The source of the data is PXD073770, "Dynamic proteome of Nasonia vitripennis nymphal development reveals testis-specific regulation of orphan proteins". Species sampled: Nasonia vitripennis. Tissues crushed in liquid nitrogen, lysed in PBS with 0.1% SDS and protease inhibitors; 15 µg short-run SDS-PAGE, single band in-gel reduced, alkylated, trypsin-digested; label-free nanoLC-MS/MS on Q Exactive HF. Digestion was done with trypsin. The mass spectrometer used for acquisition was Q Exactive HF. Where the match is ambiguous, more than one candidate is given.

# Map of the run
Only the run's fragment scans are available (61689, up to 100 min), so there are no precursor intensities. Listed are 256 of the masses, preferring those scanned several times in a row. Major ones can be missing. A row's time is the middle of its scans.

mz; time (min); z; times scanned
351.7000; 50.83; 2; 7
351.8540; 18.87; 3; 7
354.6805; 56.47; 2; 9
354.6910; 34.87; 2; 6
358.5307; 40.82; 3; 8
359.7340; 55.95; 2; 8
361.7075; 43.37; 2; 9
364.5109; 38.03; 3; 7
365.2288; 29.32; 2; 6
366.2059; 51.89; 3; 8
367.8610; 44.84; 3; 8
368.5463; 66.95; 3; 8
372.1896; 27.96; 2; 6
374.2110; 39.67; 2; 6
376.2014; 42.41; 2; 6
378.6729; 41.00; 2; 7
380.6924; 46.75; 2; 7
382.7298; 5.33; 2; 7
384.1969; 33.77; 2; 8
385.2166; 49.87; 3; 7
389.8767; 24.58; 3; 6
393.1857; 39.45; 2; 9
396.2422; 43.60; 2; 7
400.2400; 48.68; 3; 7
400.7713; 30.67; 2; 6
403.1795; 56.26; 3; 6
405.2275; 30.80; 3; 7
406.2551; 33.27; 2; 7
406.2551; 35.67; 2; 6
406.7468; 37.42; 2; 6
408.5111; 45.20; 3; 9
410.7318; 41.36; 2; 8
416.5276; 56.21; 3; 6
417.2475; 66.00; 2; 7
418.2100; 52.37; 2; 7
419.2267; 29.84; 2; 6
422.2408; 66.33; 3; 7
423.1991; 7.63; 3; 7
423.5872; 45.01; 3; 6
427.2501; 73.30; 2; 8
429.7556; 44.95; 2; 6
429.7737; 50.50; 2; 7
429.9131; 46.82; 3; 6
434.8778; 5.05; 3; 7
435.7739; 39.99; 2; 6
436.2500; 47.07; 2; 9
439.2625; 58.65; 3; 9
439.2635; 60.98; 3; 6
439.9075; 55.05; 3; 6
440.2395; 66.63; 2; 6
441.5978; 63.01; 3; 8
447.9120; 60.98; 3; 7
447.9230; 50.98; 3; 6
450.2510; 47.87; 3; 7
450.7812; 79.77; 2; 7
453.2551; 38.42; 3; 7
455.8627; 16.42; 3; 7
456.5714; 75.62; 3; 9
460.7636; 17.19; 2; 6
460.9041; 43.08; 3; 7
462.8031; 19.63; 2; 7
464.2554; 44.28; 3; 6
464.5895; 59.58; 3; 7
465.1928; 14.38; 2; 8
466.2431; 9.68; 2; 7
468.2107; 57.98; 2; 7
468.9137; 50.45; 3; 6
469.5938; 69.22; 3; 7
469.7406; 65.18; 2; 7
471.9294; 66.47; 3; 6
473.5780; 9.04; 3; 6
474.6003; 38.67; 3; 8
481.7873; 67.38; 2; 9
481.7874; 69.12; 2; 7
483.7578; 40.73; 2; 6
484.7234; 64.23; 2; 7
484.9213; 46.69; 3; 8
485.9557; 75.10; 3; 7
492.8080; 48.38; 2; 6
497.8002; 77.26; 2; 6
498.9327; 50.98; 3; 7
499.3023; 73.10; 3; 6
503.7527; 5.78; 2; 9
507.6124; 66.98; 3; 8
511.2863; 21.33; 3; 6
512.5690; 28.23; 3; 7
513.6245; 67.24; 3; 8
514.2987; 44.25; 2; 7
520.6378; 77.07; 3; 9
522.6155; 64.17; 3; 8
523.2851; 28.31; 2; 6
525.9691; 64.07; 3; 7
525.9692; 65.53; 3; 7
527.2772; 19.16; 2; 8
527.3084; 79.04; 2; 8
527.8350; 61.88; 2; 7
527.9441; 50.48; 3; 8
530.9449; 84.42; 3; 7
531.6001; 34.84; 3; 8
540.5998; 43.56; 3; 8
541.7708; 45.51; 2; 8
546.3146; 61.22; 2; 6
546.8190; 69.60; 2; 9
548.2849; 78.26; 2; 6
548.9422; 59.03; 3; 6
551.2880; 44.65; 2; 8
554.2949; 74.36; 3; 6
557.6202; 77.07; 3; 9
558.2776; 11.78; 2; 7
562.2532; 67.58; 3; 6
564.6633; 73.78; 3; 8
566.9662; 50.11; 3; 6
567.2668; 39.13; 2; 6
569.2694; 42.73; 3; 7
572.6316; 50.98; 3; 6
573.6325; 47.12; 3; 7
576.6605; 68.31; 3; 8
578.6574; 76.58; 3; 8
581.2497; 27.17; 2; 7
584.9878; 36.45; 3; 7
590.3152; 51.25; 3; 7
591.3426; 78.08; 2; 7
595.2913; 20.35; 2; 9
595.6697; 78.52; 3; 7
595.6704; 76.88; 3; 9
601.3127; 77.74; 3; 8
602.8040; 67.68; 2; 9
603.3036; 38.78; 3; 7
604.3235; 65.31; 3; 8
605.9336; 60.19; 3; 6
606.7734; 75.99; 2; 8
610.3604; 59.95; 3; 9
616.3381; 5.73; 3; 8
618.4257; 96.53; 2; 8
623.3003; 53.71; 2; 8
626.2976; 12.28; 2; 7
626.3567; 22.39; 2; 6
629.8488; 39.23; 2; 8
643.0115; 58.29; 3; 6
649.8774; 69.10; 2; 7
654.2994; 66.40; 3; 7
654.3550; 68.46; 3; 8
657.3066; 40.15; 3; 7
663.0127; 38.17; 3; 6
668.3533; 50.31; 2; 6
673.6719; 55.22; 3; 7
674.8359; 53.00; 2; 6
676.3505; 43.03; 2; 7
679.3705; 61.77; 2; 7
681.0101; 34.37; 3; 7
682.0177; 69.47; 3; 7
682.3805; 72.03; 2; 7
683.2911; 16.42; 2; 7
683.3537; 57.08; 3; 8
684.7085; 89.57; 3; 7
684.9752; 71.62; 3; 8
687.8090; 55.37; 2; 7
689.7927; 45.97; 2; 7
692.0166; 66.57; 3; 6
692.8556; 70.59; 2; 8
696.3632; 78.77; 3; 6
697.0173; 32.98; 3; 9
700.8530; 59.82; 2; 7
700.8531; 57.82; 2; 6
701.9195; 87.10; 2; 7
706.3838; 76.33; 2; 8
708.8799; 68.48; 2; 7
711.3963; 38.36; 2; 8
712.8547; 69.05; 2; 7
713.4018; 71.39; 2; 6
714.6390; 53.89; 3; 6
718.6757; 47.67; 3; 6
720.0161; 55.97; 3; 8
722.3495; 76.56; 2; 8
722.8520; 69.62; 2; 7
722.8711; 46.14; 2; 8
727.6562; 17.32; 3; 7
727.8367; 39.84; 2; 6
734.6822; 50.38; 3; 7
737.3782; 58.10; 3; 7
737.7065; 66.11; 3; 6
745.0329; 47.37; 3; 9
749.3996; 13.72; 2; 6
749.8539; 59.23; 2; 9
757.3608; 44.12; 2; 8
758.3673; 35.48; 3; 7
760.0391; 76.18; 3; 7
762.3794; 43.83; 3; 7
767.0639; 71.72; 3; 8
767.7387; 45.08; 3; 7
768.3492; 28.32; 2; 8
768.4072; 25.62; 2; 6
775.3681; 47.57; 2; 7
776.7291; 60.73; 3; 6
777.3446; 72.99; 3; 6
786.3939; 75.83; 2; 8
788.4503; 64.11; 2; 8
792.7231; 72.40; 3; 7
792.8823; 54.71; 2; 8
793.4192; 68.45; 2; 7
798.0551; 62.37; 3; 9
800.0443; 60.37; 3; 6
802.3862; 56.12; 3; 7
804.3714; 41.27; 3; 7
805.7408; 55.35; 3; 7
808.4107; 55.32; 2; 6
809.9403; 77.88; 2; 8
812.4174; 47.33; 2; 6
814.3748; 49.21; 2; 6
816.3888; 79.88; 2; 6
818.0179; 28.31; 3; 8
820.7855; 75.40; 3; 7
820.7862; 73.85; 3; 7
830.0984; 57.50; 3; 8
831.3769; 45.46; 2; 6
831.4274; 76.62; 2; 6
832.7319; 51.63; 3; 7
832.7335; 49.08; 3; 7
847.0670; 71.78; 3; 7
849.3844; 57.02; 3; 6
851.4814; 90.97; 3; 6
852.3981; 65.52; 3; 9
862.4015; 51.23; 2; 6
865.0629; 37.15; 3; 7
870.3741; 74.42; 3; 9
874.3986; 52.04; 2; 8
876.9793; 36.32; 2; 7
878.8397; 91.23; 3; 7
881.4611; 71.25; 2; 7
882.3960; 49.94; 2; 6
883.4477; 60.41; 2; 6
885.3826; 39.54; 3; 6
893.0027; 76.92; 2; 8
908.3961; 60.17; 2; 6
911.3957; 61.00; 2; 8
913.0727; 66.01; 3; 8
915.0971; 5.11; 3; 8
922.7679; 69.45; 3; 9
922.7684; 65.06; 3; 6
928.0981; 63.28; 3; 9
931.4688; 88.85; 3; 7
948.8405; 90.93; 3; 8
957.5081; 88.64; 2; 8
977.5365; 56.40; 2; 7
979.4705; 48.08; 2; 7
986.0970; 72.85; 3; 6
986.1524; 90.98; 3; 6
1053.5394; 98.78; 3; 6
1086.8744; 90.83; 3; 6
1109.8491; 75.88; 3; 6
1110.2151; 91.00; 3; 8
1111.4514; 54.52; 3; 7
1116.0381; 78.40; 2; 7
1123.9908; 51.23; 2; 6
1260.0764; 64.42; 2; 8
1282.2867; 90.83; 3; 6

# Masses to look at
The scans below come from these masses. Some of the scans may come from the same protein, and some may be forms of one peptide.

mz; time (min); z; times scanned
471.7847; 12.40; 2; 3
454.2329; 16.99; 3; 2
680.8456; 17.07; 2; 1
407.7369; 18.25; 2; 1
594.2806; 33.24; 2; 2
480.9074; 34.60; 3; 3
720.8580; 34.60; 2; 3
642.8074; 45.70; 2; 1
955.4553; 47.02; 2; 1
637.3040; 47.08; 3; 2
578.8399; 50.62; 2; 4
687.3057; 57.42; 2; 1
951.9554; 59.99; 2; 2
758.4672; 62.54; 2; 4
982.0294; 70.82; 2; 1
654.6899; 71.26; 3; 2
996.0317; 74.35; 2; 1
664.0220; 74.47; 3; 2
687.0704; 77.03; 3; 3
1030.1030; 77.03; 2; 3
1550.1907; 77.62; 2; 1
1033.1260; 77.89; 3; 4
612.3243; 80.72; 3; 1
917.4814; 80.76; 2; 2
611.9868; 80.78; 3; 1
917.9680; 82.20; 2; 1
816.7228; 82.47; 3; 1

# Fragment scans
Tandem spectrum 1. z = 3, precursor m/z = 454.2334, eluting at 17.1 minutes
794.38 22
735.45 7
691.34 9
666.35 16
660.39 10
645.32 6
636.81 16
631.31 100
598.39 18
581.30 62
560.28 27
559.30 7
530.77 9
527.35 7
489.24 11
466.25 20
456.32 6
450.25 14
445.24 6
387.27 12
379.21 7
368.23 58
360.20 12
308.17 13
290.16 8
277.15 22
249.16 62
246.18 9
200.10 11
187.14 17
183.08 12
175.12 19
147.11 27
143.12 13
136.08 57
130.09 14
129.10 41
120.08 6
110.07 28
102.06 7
Likeliest peptide: AQTETRDGDLVR
Match probability: 99%
Fragment matches:
175.12 y1
387.27 y3
466.25 y8++
530.77 y9++
581.30 y10++
645.32 y11++
200.10 b2
636.81 y11-NH3++
183.08 b2-NH3
102.06 imm. E

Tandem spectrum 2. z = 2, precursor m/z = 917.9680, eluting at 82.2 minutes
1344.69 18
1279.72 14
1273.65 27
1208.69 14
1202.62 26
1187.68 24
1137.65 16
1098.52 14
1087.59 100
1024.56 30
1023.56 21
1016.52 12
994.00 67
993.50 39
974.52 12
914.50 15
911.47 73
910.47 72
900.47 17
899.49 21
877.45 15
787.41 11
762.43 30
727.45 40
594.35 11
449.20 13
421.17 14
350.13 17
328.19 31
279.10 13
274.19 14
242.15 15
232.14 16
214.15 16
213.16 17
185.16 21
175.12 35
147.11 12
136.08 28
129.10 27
Likeliest peptide: IVDYAADPLN[Deamidated]GFNAVVR
Match probability: 98%
Fragment matches:
175.12 y1
274.19 y2
762.43 y7
877.45 y8
1087.59 y10
1202.62 y11
1273.65 y12
1344.69 y13
213.16 b2
328.19 b3
185.16 a2
350.13 internal DYA
449.20 internal VDYA
136.08 imm. Y

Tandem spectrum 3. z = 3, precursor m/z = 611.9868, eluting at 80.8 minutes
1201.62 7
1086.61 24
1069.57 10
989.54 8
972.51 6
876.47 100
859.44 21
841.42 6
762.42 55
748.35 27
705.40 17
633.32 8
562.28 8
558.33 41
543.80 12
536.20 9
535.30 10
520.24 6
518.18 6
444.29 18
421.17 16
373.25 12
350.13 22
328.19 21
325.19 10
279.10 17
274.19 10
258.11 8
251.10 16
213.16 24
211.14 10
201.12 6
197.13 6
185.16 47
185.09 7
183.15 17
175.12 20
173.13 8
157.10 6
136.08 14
Compared with scan 2, the neutral mass is about 0.98 Da lighter. Shared peaks include that scan's b2, b3, y1, y2 and y7. Moved by the same mass: that scan's y8 to 876.47, y10 to 1086.61, y11 to 1201.62.
Likeliest peptide: IVDYAADPLNGFNAVVR
Match probability: 99%
Fragment matches:
175.12 y1
274.19 y2
373.25 y3
444.29 y4
558.33 y5
705.40 y6
762.42 y7
876.47 y8
989.54 y9
1086.61 y10
543.80 y10++
1201.62 y11
213.16 b2
328.19 b3
562.28 b5
633.32 b6
748.35 b7
859.44 y8-NH3
1069.57 y10-NH3
535.30 y10-NH3++
185.16 a2
183.15 internal PL-CO
211.14 internal PL
251.10 internal DY-CO
258.11 internal AAD
279.10 internal DY
325.19 internal PLN
350.13 internal DYA
421.17 internal DYAA
136.08 imm. Y

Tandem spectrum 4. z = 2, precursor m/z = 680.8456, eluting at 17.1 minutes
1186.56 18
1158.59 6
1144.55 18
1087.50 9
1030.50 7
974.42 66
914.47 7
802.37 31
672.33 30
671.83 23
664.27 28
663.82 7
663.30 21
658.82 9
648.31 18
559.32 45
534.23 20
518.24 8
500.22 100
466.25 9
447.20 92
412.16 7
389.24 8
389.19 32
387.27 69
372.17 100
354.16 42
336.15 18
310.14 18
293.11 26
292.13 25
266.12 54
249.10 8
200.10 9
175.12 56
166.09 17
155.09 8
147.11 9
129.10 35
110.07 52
Same neutral mass as scan 1, at another charge and at about the same time. Shared peaks include that scan's b2, y1, y3 and y8++.
Likeliest peptide: AQTETRDGDLVR
Match probability: 99%
Fragment matches:
175.12 y1
387.27 y3
559.32 y5
466.25 y8++
200.10 b2
802.37 b7
974.42 b9
1087.50 b10
1186.56 b11
914.47 y8-NH3
1144.55 y10-NH3
671.83 precursor-H2O++
672.33 precursor-NH3++

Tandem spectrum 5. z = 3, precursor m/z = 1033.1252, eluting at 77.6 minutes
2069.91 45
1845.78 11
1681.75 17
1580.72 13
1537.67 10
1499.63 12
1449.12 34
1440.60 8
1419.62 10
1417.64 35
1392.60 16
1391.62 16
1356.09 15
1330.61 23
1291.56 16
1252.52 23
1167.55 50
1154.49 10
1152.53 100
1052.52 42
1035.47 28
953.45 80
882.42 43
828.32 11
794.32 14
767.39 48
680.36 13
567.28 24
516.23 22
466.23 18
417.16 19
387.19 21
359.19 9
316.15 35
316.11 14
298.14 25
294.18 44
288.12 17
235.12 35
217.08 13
Likeliest peptide: VTDAEYDPHPQYTYSYDVADSLTGDFK
Match probability: 99%
Fragment matches:
294.18 y2
466.23 y4
567.28 y5
680.36 y6
767.39 y7
882.42 y8
953.45 y9
1052.52 y10
1167.55 y11
1330.61 y12
1417.64 y13
1580.72 y14
1681.75 y15
2069.91 y18
1035.47 y18++
1152.53 y20++
1291.56 y22++
1356.09 y23++
1391.62 y24++
1449.12 y25++
1499.63 y26++
316.15 b3
387.19 b4
516.23 b5
794.32 b7
1440.60 y25-NH3++
298.14 b3-H2O
359.19 a4
217.08 internal TD
235.12 internal PH
288.12 internal TDA
316.11 internal DAE
417.16 internal TDAE

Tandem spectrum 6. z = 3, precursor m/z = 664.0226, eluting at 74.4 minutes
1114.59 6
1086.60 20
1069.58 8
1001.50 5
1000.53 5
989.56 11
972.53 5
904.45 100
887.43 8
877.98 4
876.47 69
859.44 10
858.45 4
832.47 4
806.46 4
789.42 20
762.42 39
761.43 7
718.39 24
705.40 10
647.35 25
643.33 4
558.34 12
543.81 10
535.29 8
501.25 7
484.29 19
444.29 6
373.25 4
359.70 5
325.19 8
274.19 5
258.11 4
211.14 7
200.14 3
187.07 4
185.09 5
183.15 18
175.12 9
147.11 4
Relative to scan 3, the neutral mass is about 156.11 Da heavier. The peaks in common include that scan's y4, y5, y6, y7, y8, y9, y10 and y10++. Shifted by that mass: scan 3's b3 to 484.29 (b4 here), b5 to 718.39 (b6 here), b6 to 789.42 (b7 here), b7 to 904.45 (b8 here).
Likeliest peptide: RIVDYAADPLNGFNAVVR
Match probability: 99%
Fragment matches:
175.12 y1
274.19 y2
373.25 y3
444.29 y4
558.34 y5
705.40 y6
762.42 y7
876.47 y8
989.56 y9
1086.60 y10
543.81 y10++
484.29 b4
647.35 b5
718.39 b6
359.70 b6++
789.42 b7
904.45 b8
1001.50 b9
501.25 b9++
1114.59 b10
643.33 b12++
859.44 y8-NH3
972.53 y9-NH3
1069.58 y10-NH3
535.29 y10-NH3++
887.43 b8-NH3
761.43 a7
183.15 internal PL-CO
187.07 internal AD
211.14 internal PL
258.11 internal AAD
325.19 internal PLN

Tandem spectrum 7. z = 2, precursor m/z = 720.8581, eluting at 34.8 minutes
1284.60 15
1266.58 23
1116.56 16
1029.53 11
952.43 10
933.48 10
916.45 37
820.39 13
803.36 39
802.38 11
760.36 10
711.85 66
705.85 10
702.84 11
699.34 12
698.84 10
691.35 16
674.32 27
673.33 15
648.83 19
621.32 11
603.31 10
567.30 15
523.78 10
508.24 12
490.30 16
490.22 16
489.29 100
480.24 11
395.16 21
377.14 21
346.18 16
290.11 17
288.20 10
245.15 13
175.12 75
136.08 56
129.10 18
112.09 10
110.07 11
Likeliest peptide: GSYSLLESDGTRR
Match probability: 99%
Fragment matches:
175.12 y1
489.29 y4
691.35 y6
346.18 y6++
820.39 y7
933.48 y8
523.78 y9++
567.30 y10++
648.83 y11++
395.16 b4
508.24 b5
621.32 b6
952.43 b9
1266.58 b12
673.33 y6-H2O
674.32 y6-NH3
802.38 y7-H2O
803.36 y7-NH3
916.45 y8-NH3
1029.53 y9-NH3
1116.56 y10-NH3
290.11 b3-H2O
377.14 b4-H2O
603.31 b6-H2O
480.24 a5
711.85 precursor-H2O++
112.09 imm. R-NH3
136.08 imm. Y

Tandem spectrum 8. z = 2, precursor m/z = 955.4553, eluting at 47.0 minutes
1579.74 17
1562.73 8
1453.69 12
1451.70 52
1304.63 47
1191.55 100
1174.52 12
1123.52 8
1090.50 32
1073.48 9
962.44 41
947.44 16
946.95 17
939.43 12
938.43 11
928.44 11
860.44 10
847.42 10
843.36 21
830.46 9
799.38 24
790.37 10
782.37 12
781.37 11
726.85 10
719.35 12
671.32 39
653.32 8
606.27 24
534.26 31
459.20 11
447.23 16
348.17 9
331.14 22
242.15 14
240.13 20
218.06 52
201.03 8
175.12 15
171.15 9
Likeliest peptide: GC[Carbamidomethyl]IQFITQYQHSSGQR
Match probability: 99%
Fragment matches:
175.12 y1
447.23 y4
534.26 y5
671.32 y6
799.38 y7
962.44 y8
1090.50 y9
1191.55 y10
1304.63 y11
1451.70 y12
1579.74 y13
790.37 y13++
218.06 b2
331.14 b3
459.20 b4
606.27 b5
719.35 b6
781.37 y7-H2O
1073.48 y9-NH3
1174.52 y10-NH3
1562.73 y13-NH3
242.15 internal IQ

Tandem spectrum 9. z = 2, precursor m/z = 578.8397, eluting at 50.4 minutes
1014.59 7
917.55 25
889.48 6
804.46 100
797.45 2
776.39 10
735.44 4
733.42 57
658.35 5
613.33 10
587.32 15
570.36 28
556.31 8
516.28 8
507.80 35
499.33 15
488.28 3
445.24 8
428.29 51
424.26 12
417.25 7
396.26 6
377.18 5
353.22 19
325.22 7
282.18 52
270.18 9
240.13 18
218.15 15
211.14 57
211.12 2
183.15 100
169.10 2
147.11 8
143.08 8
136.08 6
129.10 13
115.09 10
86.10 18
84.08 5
Likeliest peptide: AAPLAYAAPIAK
Match probability: 99%
Fragment matches:
147.11 y1
218.15 y2
428.29 y4
499.33 y5
570.36 y6
733.42 y7
804.46 y8
917.55 y9
1014.59 y10
507.80 y10++
143.08 b2
240.13 b3
353.22 b4
424.26 b5
587.32 b6
658.35 b7
129.10 y1-H2O
115.09 a2
325.22 a4
396.26 a5
169.10 internal AP
183.15 internal PL-CO
211.14 internal PL
282.18 internal APL
377.18 internal AYAA
445.24 internal PLAY
516.28 internal PLAYA
84.08 imm. K-NH3
86.10 imm. L/I
136.08 imm. Y

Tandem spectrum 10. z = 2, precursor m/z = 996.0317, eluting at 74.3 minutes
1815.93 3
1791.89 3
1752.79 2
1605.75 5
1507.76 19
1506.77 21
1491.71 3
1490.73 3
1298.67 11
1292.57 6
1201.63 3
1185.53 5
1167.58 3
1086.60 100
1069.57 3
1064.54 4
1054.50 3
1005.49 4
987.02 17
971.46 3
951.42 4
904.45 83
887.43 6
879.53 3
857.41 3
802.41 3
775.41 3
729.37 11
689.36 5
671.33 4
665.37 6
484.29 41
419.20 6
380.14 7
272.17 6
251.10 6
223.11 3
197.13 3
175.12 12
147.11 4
Likeliest peptide: RIVDYAADPLNGFNAVVR with an M+1 precursor
Match probability: 60%
Fragment matches:
175.12 y1
1086.60 y10
1201.63 y11
1506.77 y14
484.29 b4
904.45 b8
1815.93 b17
1069.57 y10-NH3
887.43 b8-NH3
987.02 precursor-NH3++

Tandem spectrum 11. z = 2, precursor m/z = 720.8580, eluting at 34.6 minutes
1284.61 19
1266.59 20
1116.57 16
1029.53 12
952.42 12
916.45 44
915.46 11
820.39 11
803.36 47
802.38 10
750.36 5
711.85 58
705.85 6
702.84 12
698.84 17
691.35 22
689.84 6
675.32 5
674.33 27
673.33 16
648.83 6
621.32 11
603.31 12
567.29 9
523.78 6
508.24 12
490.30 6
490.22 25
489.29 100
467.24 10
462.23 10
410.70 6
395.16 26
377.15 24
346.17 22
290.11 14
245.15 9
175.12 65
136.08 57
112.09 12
Same precursor as scan 7 and at about the same time. The peaks in common include scan 7's y1, y4, y6, y6++, y7, y9++, y10++ and y11++.
Likeliest peptide: GSYSLLESDGTRR
Match probability: 99%
Fragment matches:
175.12 y1
489.29 y4
691.35 y6
346.17 y6++
820.39 y7
410.70 y7++
467.24 y8++
523.78 y9++
567.29 y10++
648.83 y11++
395.16 b4
508.24 b5
621.32 b6
750.36 b7
952.42 b9
1266.59 b12
673.33 y6-H2O
674.33 y6-NH3
802.38 y7-H2O
803.36 y7-NH3
915.46 y8-H2O
916.45 y8-NH3
1029.53 y9-NH3
1116.57 y10-NH3
290.11 b3-H2O
377.15 b4-H2O
490.22 b5-H2O
603.31 b6-H2O
711.85 precursor-H2O++
112.09 imm. R-NH3
136.08 imm. Y

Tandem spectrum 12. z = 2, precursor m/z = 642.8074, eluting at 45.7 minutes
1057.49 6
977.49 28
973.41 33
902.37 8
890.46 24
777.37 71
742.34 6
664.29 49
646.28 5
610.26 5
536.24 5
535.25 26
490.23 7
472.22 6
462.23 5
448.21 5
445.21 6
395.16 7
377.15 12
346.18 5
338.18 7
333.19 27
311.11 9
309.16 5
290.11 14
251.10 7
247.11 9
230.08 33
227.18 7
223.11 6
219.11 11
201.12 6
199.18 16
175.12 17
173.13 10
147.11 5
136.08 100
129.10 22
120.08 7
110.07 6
Compared with scan 11, this peptide measures about 156.10 Da lighter. The peaks in common include scan 11's b4 and y1. Moved by the same mass: scan 11's y4 to 333.19 (y3 here), y6 to 535.25 (y5 here), y7 to 664.29 (y6 here).
Likeliest peptide: GSYSLLESDGTR
Match probability: 99%
Fragment matches:
175.12 y1
333.19 y3
448.21 y4
535.25 y5
664.29 y6
777.37 y7
890.46 y8
977.49 y9
395.16 b4
646.28 y6-H2O
290.11 b3-H2O
377.15 b4-H2O
490.23 b5-H2O
173.13 internal SL-CO
199.18 internal LL-CO
201.12 internal SL
223.11 internal SY-CO
227.18 internal LL
251.10 internal SY
136.08 imm. Y

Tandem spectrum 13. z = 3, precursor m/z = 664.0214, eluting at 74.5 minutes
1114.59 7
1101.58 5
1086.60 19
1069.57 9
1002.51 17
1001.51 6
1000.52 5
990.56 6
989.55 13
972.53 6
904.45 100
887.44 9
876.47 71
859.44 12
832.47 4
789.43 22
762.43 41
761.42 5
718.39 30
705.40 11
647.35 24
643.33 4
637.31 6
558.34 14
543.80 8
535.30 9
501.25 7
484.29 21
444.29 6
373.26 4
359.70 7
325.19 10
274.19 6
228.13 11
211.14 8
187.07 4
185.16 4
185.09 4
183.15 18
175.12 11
The same precursor as scan 6 and at about the same time. Shared peaks include that scan's y4, y5, y6, y7, y8, y9, y10 and y10++.
Likeliest peptide: RIVDYAADPLNGFNAVVR
Match probability: 99%
Fragment matches:
175.12 y1
274.19 y2
373.26 y3
444.29 y4
558.34 y5
705.40 y6
762.43 y7
876.47 y8
989.55 y9
1086.60 y10
543.80 y10++
484.29 b4
647.35 b5
718.39 b6
359.70 b6++
789.43 b7
904.45 b8
1001.51 b9
501.25 b9++
1114.59 b10
643.33 b12++
859.44 y8-NH3
972.53 y9-NH3
1069.57 y10-NH3
535.30 y10-NH3++
761.42 a7
183.15 internal PL-CO
187.07 internal AD
211.14 internal PL
228.13 internal LN
325.19 internal PLN

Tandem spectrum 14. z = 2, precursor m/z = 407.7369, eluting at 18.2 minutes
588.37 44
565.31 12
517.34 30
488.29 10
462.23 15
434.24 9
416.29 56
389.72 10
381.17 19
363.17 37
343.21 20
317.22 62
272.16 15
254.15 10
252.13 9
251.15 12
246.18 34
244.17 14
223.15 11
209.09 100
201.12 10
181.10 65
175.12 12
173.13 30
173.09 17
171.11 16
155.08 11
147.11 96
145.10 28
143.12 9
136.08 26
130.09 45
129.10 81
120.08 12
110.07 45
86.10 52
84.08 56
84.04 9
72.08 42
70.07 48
Likeliest peptide: EPATVAVK
Match probability: 99%
Fragment matches:
147.11 y1
246.18 y2
317.22 y3
416.29 y4
517.34 y5
588.37 y6
129.10 y1-H2O
130.09 y1-NH3
209.09 b2-H2O
381.17 b4-H2O
143.12 internal VA-CO
145.10 internal AT-CO
155.08 internal AT-H2O
171.11 internal VA
173.09 internal AT
173.13 internal TV-CO
201.12 internal TV
70.07 imm. P
72.08 imm. V
84.04 imm. E-H2O
84.08 imm. K-NH3

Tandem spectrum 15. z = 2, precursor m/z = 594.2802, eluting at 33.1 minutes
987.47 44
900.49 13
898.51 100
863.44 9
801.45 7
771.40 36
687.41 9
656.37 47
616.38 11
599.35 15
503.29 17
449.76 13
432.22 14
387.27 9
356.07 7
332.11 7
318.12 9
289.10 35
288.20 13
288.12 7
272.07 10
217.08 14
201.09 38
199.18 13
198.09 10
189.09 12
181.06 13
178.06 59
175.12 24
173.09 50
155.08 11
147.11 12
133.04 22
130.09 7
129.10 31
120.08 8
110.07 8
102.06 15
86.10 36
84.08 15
Likeliest peptide: AESEDGPDVLR
Match probability: 99%
Fragment matches:
175.12 y1
288.20 y2
387.27 y3
599.35 y5
656.37 y6
771.40 y7
987.47 y9
201.09 b2
288.12 b3
173.09 a2
332.11 internal SED
86.10 imm. L/I
102.06 imm. E

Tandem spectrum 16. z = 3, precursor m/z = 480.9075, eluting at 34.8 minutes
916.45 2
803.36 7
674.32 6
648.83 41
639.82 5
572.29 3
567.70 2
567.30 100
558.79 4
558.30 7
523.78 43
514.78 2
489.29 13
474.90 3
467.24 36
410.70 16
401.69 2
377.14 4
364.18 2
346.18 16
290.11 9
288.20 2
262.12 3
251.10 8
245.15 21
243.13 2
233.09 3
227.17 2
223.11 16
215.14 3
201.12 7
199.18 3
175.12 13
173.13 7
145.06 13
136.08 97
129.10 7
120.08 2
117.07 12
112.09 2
The same neutral mass as scan 11, at another charge and at about the same time. The peaks in common include scan 11's y1, y4, y6++, y7++, y8++, y9++, y10++ and y11++.
Likeliest peptide: GSYSLLESDGTRR
Match probability: 99%
Fragment matches:
175.12 y1
489.29 y4
245.15 y4++
346.18 y6++
410.70 y7++
467.24 y8++
523.78 y9++
567.30 y10++
648.83 y11++
145.06 b2
674.32 y6-NH3
803.36 y7-NH3
401.69 y7-H2O++
916.45 y8-NH3
514.78 y9-H2O++
558.30 y10-H2O++
639.82 y11-H2O++
290.11 b3-H2O
377.14 b4-H2O
117.07 a2
474.90 precursor-H2O+++
173.13 internal SL-CO
199.18 internal LL-CO
201.12 internal SL
215.14 internal LE-CO
223.11 internal SY-CO
227.17 internal LL
233.09 internal SY-H2O
243.13 internal LE
251.10 internal SY
364.18 internal YSL
112.09 imm. R-NH3
136.08 imm. Y

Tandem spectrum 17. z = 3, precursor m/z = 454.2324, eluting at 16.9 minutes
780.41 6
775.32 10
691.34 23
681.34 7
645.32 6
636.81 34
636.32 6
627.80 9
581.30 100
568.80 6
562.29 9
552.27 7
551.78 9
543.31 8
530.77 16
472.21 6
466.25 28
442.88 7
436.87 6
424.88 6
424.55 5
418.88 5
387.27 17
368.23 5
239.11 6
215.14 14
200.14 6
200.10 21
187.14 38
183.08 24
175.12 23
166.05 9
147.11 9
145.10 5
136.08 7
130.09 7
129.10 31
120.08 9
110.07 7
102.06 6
Same neutral mass as scan 4, in a different charge state and at about the same time. The peaks in common include scan 4's b2, y1, y3 and y8++.
Likeliest peptide: AQTETRDGDLVR
Match probability: 99%
Fragment matches:
175.12 y1
387.27 y3
466.25 y8++
530.77 y9++
581.30 y10++
645.32 y11++
200.10 b2
636.32 y11-H2O++
636.81 y11-NH3++
183.08 b2-NH3
102.06 imm. E

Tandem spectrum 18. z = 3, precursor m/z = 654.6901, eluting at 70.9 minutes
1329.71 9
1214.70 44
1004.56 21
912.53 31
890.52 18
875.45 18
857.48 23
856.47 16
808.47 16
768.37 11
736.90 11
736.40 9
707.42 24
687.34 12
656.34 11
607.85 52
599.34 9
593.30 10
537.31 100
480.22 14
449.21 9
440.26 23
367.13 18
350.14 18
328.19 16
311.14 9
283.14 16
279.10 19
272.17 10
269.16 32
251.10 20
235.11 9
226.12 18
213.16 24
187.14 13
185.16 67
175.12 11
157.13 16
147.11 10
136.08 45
Relative to scan 3, this peptide measures about 128.11 Da heavier. Recurring here: that scan's b2 and b3. Moved by the same mass, divided by the ion's charge: that scan's y7 to 890.52 (y8 here), y8 to 1004.56 (y9 here), y10 to 1214.70 (y11 here), y10++ to 607.85 (y11++ here), y11 to 1329.71 (y12 here).
Likeliest peptide: IVDYAADPLNGFNAVVRK
Match probability: 90%
Fragment matches:
147.11 y1
890.52 y8
1004.56 y9
1214.70 y11
607.85 y11++
1329.71 y12
736.40 y14++
875.45 y16++
213.16 b2
328.19 b3
599.34 y11-NH3++
185.16 a2
350.14 internal DYA
136.08 imm. Y
736.90 y14++ isotope
Likely interfering peptide: DNHLLGKFDLTGIPPAPR/3 at m/z 654.36, with y1 175.12, y2 272.17, b3 367.13, y4 440.26, b4 480.22, y5 537.31, b5 593.30, y7 707.42

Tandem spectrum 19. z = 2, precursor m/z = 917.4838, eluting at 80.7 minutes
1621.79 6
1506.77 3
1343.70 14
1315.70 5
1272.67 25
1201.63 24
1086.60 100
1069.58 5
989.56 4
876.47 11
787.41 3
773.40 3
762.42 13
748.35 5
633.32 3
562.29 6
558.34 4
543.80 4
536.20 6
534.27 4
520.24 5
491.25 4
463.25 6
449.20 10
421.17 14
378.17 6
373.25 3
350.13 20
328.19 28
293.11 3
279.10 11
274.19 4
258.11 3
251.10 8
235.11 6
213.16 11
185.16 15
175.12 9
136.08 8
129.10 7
The same neutral mass as scan 3, at another charge and at about the same time. Shared peaks include scan 3's y3, y5, y7, y8, y9, y10, y10++ and y11.
Likeliest peptide: IVDYAADPLNGFNAVVR
Match probability: 90%
Fragment matches:
175.12 y1
274.19 y2
373.25 y3
558.34 y5
762.42 y7
876.47 y8
989.56 y9
1086.60 y10
543.80 y10++
1201.63 y11
1272.67 y12
1343.70 y13
1506.77 y14
1621.79 y15
213.16 b2
328.19 b3
491.25 b4
562.29 b5
633.32 b6
748.35 b7
1069.58 y10-NH3
185.16 a2
463.25 a4
235.11 internal YA
251.10 internal DY-CO
258.11 internal AAD
279.10 internal DY
350.13 internal DYA
378.17 internal VDY
421.17 internal DYAA
449.20 internal VDYA
136.08 imm. Y

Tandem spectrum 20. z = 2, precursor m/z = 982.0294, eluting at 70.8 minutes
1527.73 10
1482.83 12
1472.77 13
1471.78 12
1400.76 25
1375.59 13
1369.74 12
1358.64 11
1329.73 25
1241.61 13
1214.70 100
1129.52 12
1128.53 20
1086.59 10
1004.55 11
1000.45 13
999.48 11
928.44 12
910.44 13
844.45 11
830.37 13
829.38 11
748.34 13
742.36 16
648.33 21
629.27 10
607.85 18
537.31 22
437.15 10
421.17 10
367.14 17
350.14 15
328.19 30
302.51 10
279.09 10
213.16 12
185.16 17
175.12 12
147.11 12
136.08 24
Likeliest peptide: IVDYAADPLNGFNAVVRK with an M+1 precursor
Match probability: 90%
Fragment matches:
147.11 y1
1004.55 y9
1214.70 y11
607.85 y11++
1329.73 y12
1400.76 y13
1471.78 y14
213.16 b2
328.19 b3
748.34 b7
185.16 a2
279.09 internal DY
421.17 internal DYAA
136.08 imm. Y

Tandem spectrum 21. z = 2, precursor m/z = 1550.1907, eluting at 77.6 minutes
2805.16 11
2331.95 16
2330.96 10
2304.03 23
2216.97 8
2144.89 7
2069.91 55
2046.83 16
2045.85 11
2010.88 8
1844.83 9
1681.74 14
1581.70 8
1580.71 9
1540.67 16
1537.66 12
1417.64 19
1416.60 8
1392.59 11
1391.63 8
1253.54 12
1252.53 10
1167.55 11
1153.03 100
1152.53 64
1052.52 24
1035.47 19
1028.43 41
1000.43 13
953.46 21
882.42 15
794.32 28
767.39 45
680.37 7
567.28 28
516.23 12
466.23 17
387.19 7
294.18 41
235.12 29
Likeliest peptide: VTDAEYDPHPQYTYSYDVADSLTGDFK with an M+2 precursor
Match probability: 99%
Fragment matches:
294.18 y2
466.23 y4
567.28 y5
767.39 y7
882.42 y8
953.46 y9
1052.52 y10
1167.55 y11
1417.64 y13
1580.71 y14
1681.74 y15
1844.83 y16
2069.91 y18
1035.47 y18++
2304.03 y20
1152.53 y20++
387.19 b4
516.23 b5
794.32 b7
1028.43 b9
1253.54 b11
1416.60 b12
2045.85 b17
2144.89 b18
2330.96 b20
1000.43 a9
1540.67 precursor-NH3++
235.12 internal PH
1153.03 y20++ isotope
2331.95 b20 isotope

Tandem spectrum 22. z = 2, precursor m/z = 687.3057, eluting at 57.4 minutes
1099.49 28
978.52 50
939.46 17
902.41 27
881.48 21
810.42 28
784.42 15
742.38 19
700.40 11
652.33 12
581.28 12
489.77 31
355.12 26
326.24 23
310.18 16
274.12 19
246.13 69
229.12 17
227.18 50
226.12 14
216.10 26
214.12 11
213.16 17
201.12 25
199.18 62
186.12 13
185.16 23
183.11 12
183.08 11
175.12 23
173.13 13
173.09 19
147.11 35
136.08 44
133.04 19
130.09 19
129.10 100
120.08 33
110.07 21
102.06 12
Likeliest peptide: EAGDVC[Carbamidomethyl]FADVYK
Match probability: 90%
Fragment matches:
147.11 y1
310.18 y2
742.38 y6
902.41 y7
129.10 y1-H2O
130.09 y1-NH3
1099.49 y9-NH3
183.08 b2-H2O
355.12 b4-H2O
102.06 a1
173.09 a2
120.08 imm. F
133.04 imm. C(cam)
136.08 imm. Y

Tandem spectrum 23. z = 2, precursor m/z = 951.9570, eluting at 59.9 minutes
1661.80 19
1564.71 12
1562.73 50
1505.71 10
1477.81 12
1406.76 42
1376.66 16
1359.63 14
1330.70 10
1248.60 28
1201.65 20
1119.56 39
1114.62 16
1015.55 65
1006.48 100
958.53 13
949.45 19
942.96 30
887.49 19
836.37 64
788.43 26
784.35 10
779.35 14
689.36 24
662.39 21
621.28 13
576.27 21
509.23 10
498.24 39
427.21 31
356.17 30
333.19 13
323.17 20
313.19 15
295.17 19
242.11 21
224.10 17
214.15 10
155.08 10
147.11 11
Likeliest peptide: GPSVGEQEIGLGGTC[Carbamidomethyl]QWK
Match probability: 99%
Fragment matches:
147.11 y1
333.19 y2
621.28 y4
779.35 y6
836.37 y7
949.45 y8
1006.48 y9
1119.56 y10
1248.60 y11
1376.66 y12
1505.71 y13
1562.73 y14
1661.80 y15
155.08 b2
242.11 b3
784.35 b8
1359.63 y12-NH3
224.10 b3-H2O
323.17 b4-H2O
509.23 b6-H2O
Likely interfering peptide: QLDTDESVGAVVITGNER/2 at m/z 951.98, with y5 576.27, y6 689.36, y7 788.43, y8 887.49, y9 958.53, y10 1015.55, y11 1114.62, y12 1201.65, y13 1330.70

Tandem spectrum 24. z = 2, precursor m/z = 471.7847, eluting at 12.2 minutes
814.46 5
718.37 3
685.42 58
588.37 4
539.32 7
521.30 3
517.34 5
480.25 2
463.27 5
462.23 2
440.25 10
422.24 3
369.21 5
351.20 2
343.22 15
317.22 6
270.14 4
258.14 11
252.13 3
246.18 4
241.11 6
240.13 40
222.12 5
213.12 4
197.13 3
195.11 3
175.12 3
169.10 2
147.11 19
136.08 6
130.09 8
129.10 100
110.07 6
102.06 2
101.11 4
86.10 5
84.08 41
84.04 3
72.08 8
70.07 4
Relative to scan 14, the neutral mass is about 128.10 Da heavier. Shared peaks include scan 14's y1, y2, y3, y5 and y6.
Likeliest peptide: KEPATVAVK
Match probability: 99%
Fragment matches:
147.11 y1
246.18 y2
317.22 y3
517.34 y5
588.37 y6
685.42 y7
343.22 y7++
814.46 y8
258.14 b2
129.10 y1-H2O
130.09 y1-NH3
240.13 b2-H2O
101.11 a1
463.27 precursor-NH3++
169.10 internal PA
252.13 internal PAT-H2O
270.14 internal PAT
369.21 internal PATV
440.25 internal PATVA
539.32 internal PATVAV
70.07 imm. P
72.08 imm. V
84.04 imm. E-H2O
84.08 imm. K-NH3
102.06 imm. E

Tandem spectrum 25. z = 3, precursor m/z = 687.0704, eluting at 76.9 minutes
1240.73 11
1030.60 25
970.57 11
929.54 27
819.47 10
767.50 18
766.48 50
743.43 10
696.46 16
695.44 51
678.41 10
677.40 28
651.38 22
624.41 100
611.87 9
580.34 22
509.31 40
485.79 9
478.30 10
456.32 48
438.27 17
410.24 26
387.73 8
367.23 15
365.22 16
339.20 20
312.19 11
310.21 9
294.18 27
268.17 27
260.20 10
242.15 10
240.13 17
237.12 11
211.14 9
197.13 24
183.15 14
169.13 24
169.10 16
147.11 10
Likeliest peptide: AAPVAVAAPAPLTYAAPAPVIK
Match probability: 98%
Fragment matches:
147.11 y1
260.20 y2
456.32 y4
624.41 y6
695.44 y7
766.48 y8
929.54 y9
1030.60 y10
1240.73 y12
240.13 b3
339.20 b4
410.24 b5
509.31 b6
580.34 b7
651.38 b8
819.47 b10
611.87 y12-H2O++
169.10 internal AP
169.13 internal PV-CO
183.15 internal PL-CO
197.13 internal PV
211.14 internal PL
242.15 internal AVA
268.17 internal APV
294.18 internal PLT-H2O
310.21 internal PVI
312.19 internal PLT
365.22 internal PAPV
367.23 internal PVAV
438.27 internal PVAVA
478.30 internal PAPVI

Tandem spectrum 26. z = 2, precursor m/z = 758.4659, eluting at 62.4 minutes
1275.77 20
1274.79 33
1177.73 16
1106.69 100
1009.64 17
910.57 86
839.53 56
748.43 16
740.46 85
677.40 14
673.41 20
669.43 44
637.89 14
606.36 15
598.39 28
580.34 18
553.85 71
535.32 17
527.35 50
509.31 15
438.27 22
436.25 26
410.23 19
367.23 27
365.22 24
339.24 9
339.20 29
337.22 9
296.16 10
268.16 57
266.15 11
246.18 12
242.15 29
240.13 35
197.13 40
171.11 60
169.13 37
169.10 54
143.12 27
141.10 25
Likeliest peptide: AVAPAPVAVAAAPAIVK
Match probability: 99%
Fragment matches:
246.18 y2
527.35 y5
598.39 y6
669.43 y7
740.46 y8
839.53 y9
910.57 y10
1009.64 y11
1106.69 y12
553.85 y12++
1177.73 y13
1274.79 y14
637.89 y14++
673.41 y15++
171.11 b2
242.15 b3
339.20 b4
606.36 b7
677.40 b8
143.12 a2
141.10 internal AP-CO
169.10 internal AP
169.13 internal PV-CO
197.13 internal PV
240.13 internal APA
266.15 internal PAP
268.16 internal VAP
365.22 internal PAPV
367.23 internal PVAV
436.25 internal PAPVA
438.27 internal PVAVA
509.31 internal PVAVAA
535.32 internal PAPVAV

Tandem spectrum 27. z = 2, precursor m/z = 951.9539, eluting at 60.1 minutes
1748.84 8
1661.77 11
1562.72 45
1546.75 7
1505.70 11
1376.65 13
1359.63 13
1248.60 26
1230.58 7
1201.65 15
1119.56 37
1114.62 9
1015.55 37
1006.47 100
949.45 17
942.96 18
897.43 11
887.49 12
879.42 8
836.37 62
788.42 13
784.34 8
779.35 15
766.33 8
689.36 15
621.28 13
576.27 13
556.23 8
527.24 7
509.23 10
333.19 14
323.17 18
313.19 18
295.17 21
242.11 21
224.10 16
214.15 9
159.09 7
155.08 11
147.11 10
Same precursor as scan 23 and at about the same time. Recurring here: that scan's y8, y9, y10, y11, y12, y13, y14 and y15.
Likeliest peptide: GPSVGEQEIGLGGTC[Carbamidomethyl]QWK
Match probability: 99%
Fragment matches:
147.11 y1
333.19 y2
621.28 y4
779.35 y6
836.37 y7
949.45 y8
1006.47 y9
1119.56 y10
1248.60 y11
1376.65 y12
1505.70 y13
1562.72 y14
1661.77 y15
1748.84 y16
155.08 b2
242.11 b3
527.24 b6
784.34 b8
897.43 b9
1230.58 y11-H2O
1359.63 y12-NH3
224.10 b3-H2O
323.17 b4-H2O
509.23 b6-H2O
766.33 b8-H2O
879.42 b9-H2O
159.09 imm. W
Likely interfering peptide: QLDTDESVGAVVITGNER/2 at m/z 951.98, with y5 576.27, y6 689.36, y7 788.42, y8 887.49, y10 1015.55, y11 1114.62, y12 1201.65

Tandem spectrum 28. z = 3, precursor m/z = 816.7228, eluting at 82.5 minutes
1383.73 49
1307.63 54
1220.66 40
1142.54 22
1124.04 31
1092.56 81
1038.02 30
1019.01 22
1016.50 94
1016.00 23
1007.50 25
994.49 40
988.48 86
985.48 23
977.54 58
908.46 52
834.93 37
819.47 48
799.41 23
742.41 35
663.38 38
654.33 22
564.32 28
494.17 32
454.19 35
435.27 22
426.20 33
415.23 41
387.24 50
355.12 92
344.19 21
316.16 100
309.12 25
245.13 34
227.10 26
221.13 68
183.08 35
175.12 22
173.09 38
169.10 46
Likeliest peptide: EAGDVC[Carbamidomethyl]FADVYKDGTGVVEFLR with an M+1 precursor
Match probability: 99%
Fragment matches:
175.12 y1
435.27 y3
564.32 y4
663.38 y5
819.47 y7
977.54 y9
1092.56 y10
1220.66 y11
1383.73 y12
799.41 y14++
834.93 y15++
908.46 y16++
988.48 y17++
1038.02 y18++
1124.04 y20++
183.08 b2-H2O
355.12 b4-H2O
454.19 b5-H2O
173.09 a2
494.17 internal C[Carbamidomethyl]FAD

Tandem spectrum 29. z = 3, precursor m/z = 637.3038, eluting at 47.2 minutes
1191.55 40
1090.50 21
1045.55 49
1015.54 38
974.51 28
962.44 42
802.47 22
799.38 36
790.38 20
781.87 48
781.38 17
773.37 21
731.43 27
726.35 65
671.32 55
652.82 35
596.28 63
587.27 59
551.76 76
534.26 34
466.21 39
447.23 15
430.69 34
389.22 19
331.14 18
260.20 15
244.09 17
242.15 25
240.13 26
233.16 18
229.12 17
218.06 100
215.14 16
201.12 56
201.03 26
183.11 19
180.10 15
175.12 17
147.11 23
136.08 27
Same neutral mass as scan 8, at another charge and at about the same time. The peaks in common include that scan's y4, y5, y6, y7, y8, y9, y10 and y13++.
Likeliest peptide: GC[Carbamidomethyl]IQFITQYQHSSGQR
Match probability: 99%
Fragment matches:
175.12 y1
447.23 y4
534.26 y5
671.32 y6
799.38 y7
962.44 y8
1090.50 y9
1191.55 y10
596.28 y10++
652.82 y11++
726.35 y12++
790.38 y13++
218.06 b2
331.14 b3
781.38 y7-H2O
587.27 y10-H2O++
781.87 y13-NH3++
215.14 internal IT
242.15 internal IQ
389.22 internal IQF
136.08 imm. Y

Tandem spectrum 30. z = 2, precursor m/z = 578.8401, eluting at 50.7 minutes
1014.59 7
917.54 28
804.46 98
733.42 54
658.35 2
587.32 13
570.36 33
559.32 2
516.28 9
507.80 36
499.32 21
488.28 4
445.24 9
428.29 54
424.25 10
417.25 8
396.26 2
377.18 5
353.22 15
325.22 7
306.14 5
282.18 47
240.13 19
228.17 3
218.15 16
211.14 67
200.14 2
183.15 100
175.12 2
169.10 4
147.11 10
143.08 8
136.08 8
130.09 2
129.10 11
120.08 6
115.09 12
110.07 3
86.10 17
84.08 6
Same precursor as scan 9 and at about the same time. Recurring here: scan 9's y4, y5, y6, y7, y8, y9, y10 and y10++.
Likeliest peptide: AAPLAYAAPIAK
Match probability: 99%
Fragment matches:
147.11 y1
218.15 y2
428.29 y4
499.32 y5
570.36 y6
733.42 y7
804.46 y8
917.54 y9
1014.59 y10
507.80 y10++
143.08 b2
240.13 b3
353.22 b4
424.25 b5
587.32 b6
658.35 b7
129.10 y1-H2O
130.09 y1-NH3
200.14 y2-H2O
115.09 a2
325.22 a4
396.26 a5
559.32 a6
169.10 internal AP
183.15 internal PL-CO
211.14 internal PL
282.18 internal APL
306.14 internal AYA
377.18 internal AYAA
445.24 internal PLAY
516.28 internal PLAYA
84.08 imm. K-NH3
86.10 imm. L/I
136.08 imm. Y

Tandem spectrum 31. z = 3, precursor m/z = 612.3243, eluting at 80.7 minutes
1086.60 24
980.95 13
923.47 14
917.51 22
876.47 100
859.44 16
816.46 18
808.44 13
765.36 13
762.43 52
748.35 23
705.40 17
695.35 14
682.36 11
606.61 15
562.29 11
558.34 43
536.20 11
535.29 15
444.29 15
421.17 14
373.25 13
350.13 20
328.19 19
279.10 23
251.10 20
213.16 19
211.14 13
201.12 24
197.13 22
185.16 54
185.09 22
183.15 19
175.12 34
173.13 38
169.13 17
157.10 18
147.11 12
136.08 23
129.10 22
Likeliest peptide: IVDYAADPLNGFNAVVR with an M+1 precursor
Match probability: 99%
Fragment matches:
175.12 y1
373.25 y3
444.29 y4
558.34 y5
705.40 y6
762.43 y7
876.47 y8
1086.60 y10
213.16 b2
328.19 b3
562.29 b5
748.35 b7
859.44 y8-NH3
535.29 y10-NH3++
185.16 a2
183.15 internal PL-CO
211.14 internal PL
251.10 internal DY-CO
279.10 internal DY
350.13 internal DYA
421.17 internal DYAA
136.08 imm. Y

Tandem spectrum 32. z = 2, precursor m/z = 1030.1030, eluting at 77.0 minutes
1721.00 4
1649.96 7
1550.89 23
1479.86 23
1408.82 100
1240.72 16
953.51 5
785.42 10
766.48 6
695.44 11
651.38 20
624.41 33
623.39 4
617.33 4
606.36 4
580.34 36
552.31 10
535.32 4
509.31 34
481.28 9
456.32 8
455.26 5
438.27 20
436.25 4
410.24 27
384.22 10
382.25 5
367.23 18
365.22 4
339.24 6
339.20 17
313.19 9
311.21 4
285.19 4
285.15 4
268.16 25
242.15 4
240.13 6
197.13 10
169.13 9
The same neutral mass as scan 25, in a different charge state and at about the same time. The peaks in common include that scan's b6, b7, b8, y4, y6, y7, y8 and y12.
Likeliest peptide: AAPVAVAAPAPLTYAAPAPVIK
Match probability: 99%
Fragment matches:
456.32 y4
624.41 y6
695.44 y7
766.48 y8
1240.72 y12
1408.82 y14
1479.86 y15
1550.89 y16
1649.96 y17
1721.00 y18
240.13 b3
339.20 b4
410.24 b5
509.31 b6
580.34 b7
651.38 b8
311.21 a4
382.25 a5
623.39 a8
169.13 internal PV-CO
197.13 internal PV
242.15 internal AVA
268.16 internal APV
313.19 internal AVAA
365.22 internal PAPV
367.23 internal PVAV
438.27 internal PVAVA
617.33 internal PLTYAA

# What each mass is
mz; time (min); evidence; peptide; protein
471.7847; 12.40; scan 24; KEPATVAVK; Uncharacterized protein (A0A7M7QGX3)
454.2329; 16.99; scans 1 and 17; AQTETRDGDLVR; Uncharacterized protein (A0A7M7QGX3)
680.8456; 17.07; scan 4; AQTETRDGDLVR; Uncharacterized protein (A0A7M7QGX3)
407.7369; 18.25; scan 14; EPATVAVK; Uncharacterized protein (A0A7M7QGX3)
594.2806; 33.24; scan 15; AESEDGPDVLR; Protein transport protein SEC23 (A0A7M7GDQ9)
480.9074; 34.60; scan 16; GSYSLLESDGTRR; Uncharacterized protein (A0A7M7QGX3)
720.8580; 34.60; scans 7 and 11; GSYSLLESDGTRR; Uncharacterized protein (A0A7M7QGX3)
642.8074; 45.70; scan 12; GSYSLLESDGTR; Uncharacterized protein (A0A7M7QGX3)
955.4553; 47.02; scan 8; GC[Carbamidomethyl]IQFITQYQHSSGQR; Protein transport protein SEC23 (A0A7M7GDQ9)
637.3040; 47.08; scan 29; GC[Carbamidomethyl]IQFITQYQHSSGQR; Protein transport protein SEC23 (A0A7M7GDQ9)
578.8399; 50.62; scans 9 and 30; AAPLAYAAPIAK; Uncharacterized protein (A0A7M7QGX3)
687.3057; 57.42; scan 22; EAGDVC[Carbamidomethyl]FADVYK; RRM domain-containing protein (A0A7M7LJK8)
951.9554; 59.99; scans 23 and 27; GPSVGEQEIGLGGTC[Carbamidomethyl]QWK; Protein transport protein SEC23 (A0A7M7GDQ9)
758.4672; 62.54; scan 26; AVAPAPVAVAAAPAIVK; Uncharacterized protein (A0A7M7QGX3)
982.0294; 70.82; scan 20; IVDYAADPLNGFNAVVRK with an M+1 precursor; Uncharacterized protein (A0A7M7QGX3)
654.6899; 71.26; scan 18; IVDYAADPLNGFNAVVRK; Uncharacterized protein (A0A7M7QGX3)
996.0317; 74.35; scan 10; RIVDYAADPLNGFNAVVR with an M+1 precursor (uncertain); Uncharacterized protein (A0A7M7QGX3), if the peptide is right
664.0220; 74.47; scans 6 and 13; RIVDYAADPLNGFNAVVR; Uncharacterized protein (A0A7M7QGX3)
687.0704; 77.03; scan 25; AAPVAVAAPAPLTYAAPAPVIK; Uncharacterized protein (A0A7M7QGX3)
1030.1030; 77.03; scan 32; AAPVAVAAPAPLTYAAPAPVIK; Uncharacterized protein (A0A7M7QGX3)
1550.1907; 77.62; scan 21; VTDAEYDPHPQYTYSYDVADSLTGDFK with an M+2 precursor; Uncharacterized protein (A0A7M7QGX3)
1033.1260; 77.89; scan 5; VTDAEYDPHPQYTYSYDVADSLTGDFK; Uncharacterized protein (A0A7M7QGX3)
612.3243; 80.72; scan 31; IVDYAADPLNGFNAVVR with an M+1 precursor; Uncharacterized protein (A0A7M7QGX3)
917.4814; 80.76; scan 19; IVDYAADPLNGFNAVVR; Uncharacterized protein (A0A7M7QGX3)
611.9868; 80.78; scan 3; IVDYAADPLNGFNAVVR; Uncharacterized protein (A0A7M7QGX3)
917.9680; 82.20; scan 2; IVDYAADPLN[Deamidated]GFNAVVR; Uncharacterized protein (A0A7M7QGX3)
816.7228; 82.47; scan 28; EAGDVC[Carbamidomethyl]FADVYKDGTGVVEFLR with an M+1 precursor; RRM domain-containing protein (A0A7M7LJK8)

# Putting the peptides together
- Scans 1, 2, 3, 4, 5, 6, 7, 9, 11, 12, 13, 14, 16, 17, 18, 19, 20, 21, 24, 25, 26, 30, 31 and 32: 12 peptides of Uncharacterized protein (100122638, A0A7M7QGX3). These scans cover residues 55-66 and 72-188 of its 256 residues. Scan 10 may belong here too.
- Scans 8, 15, 23, 27 and 29: 3 peptides of Protein transport protein SEC23 (100114786, A0A7M7GDQ9). These scans cover residues 432-449, 479-494 and 535-545 of its 773 residues.
- Scans 22 and 28: 2 peptides of RRM domain-containing protein (100121801, A0A7M7LJK8). These scans cover residues 152-173 of its 257 residues.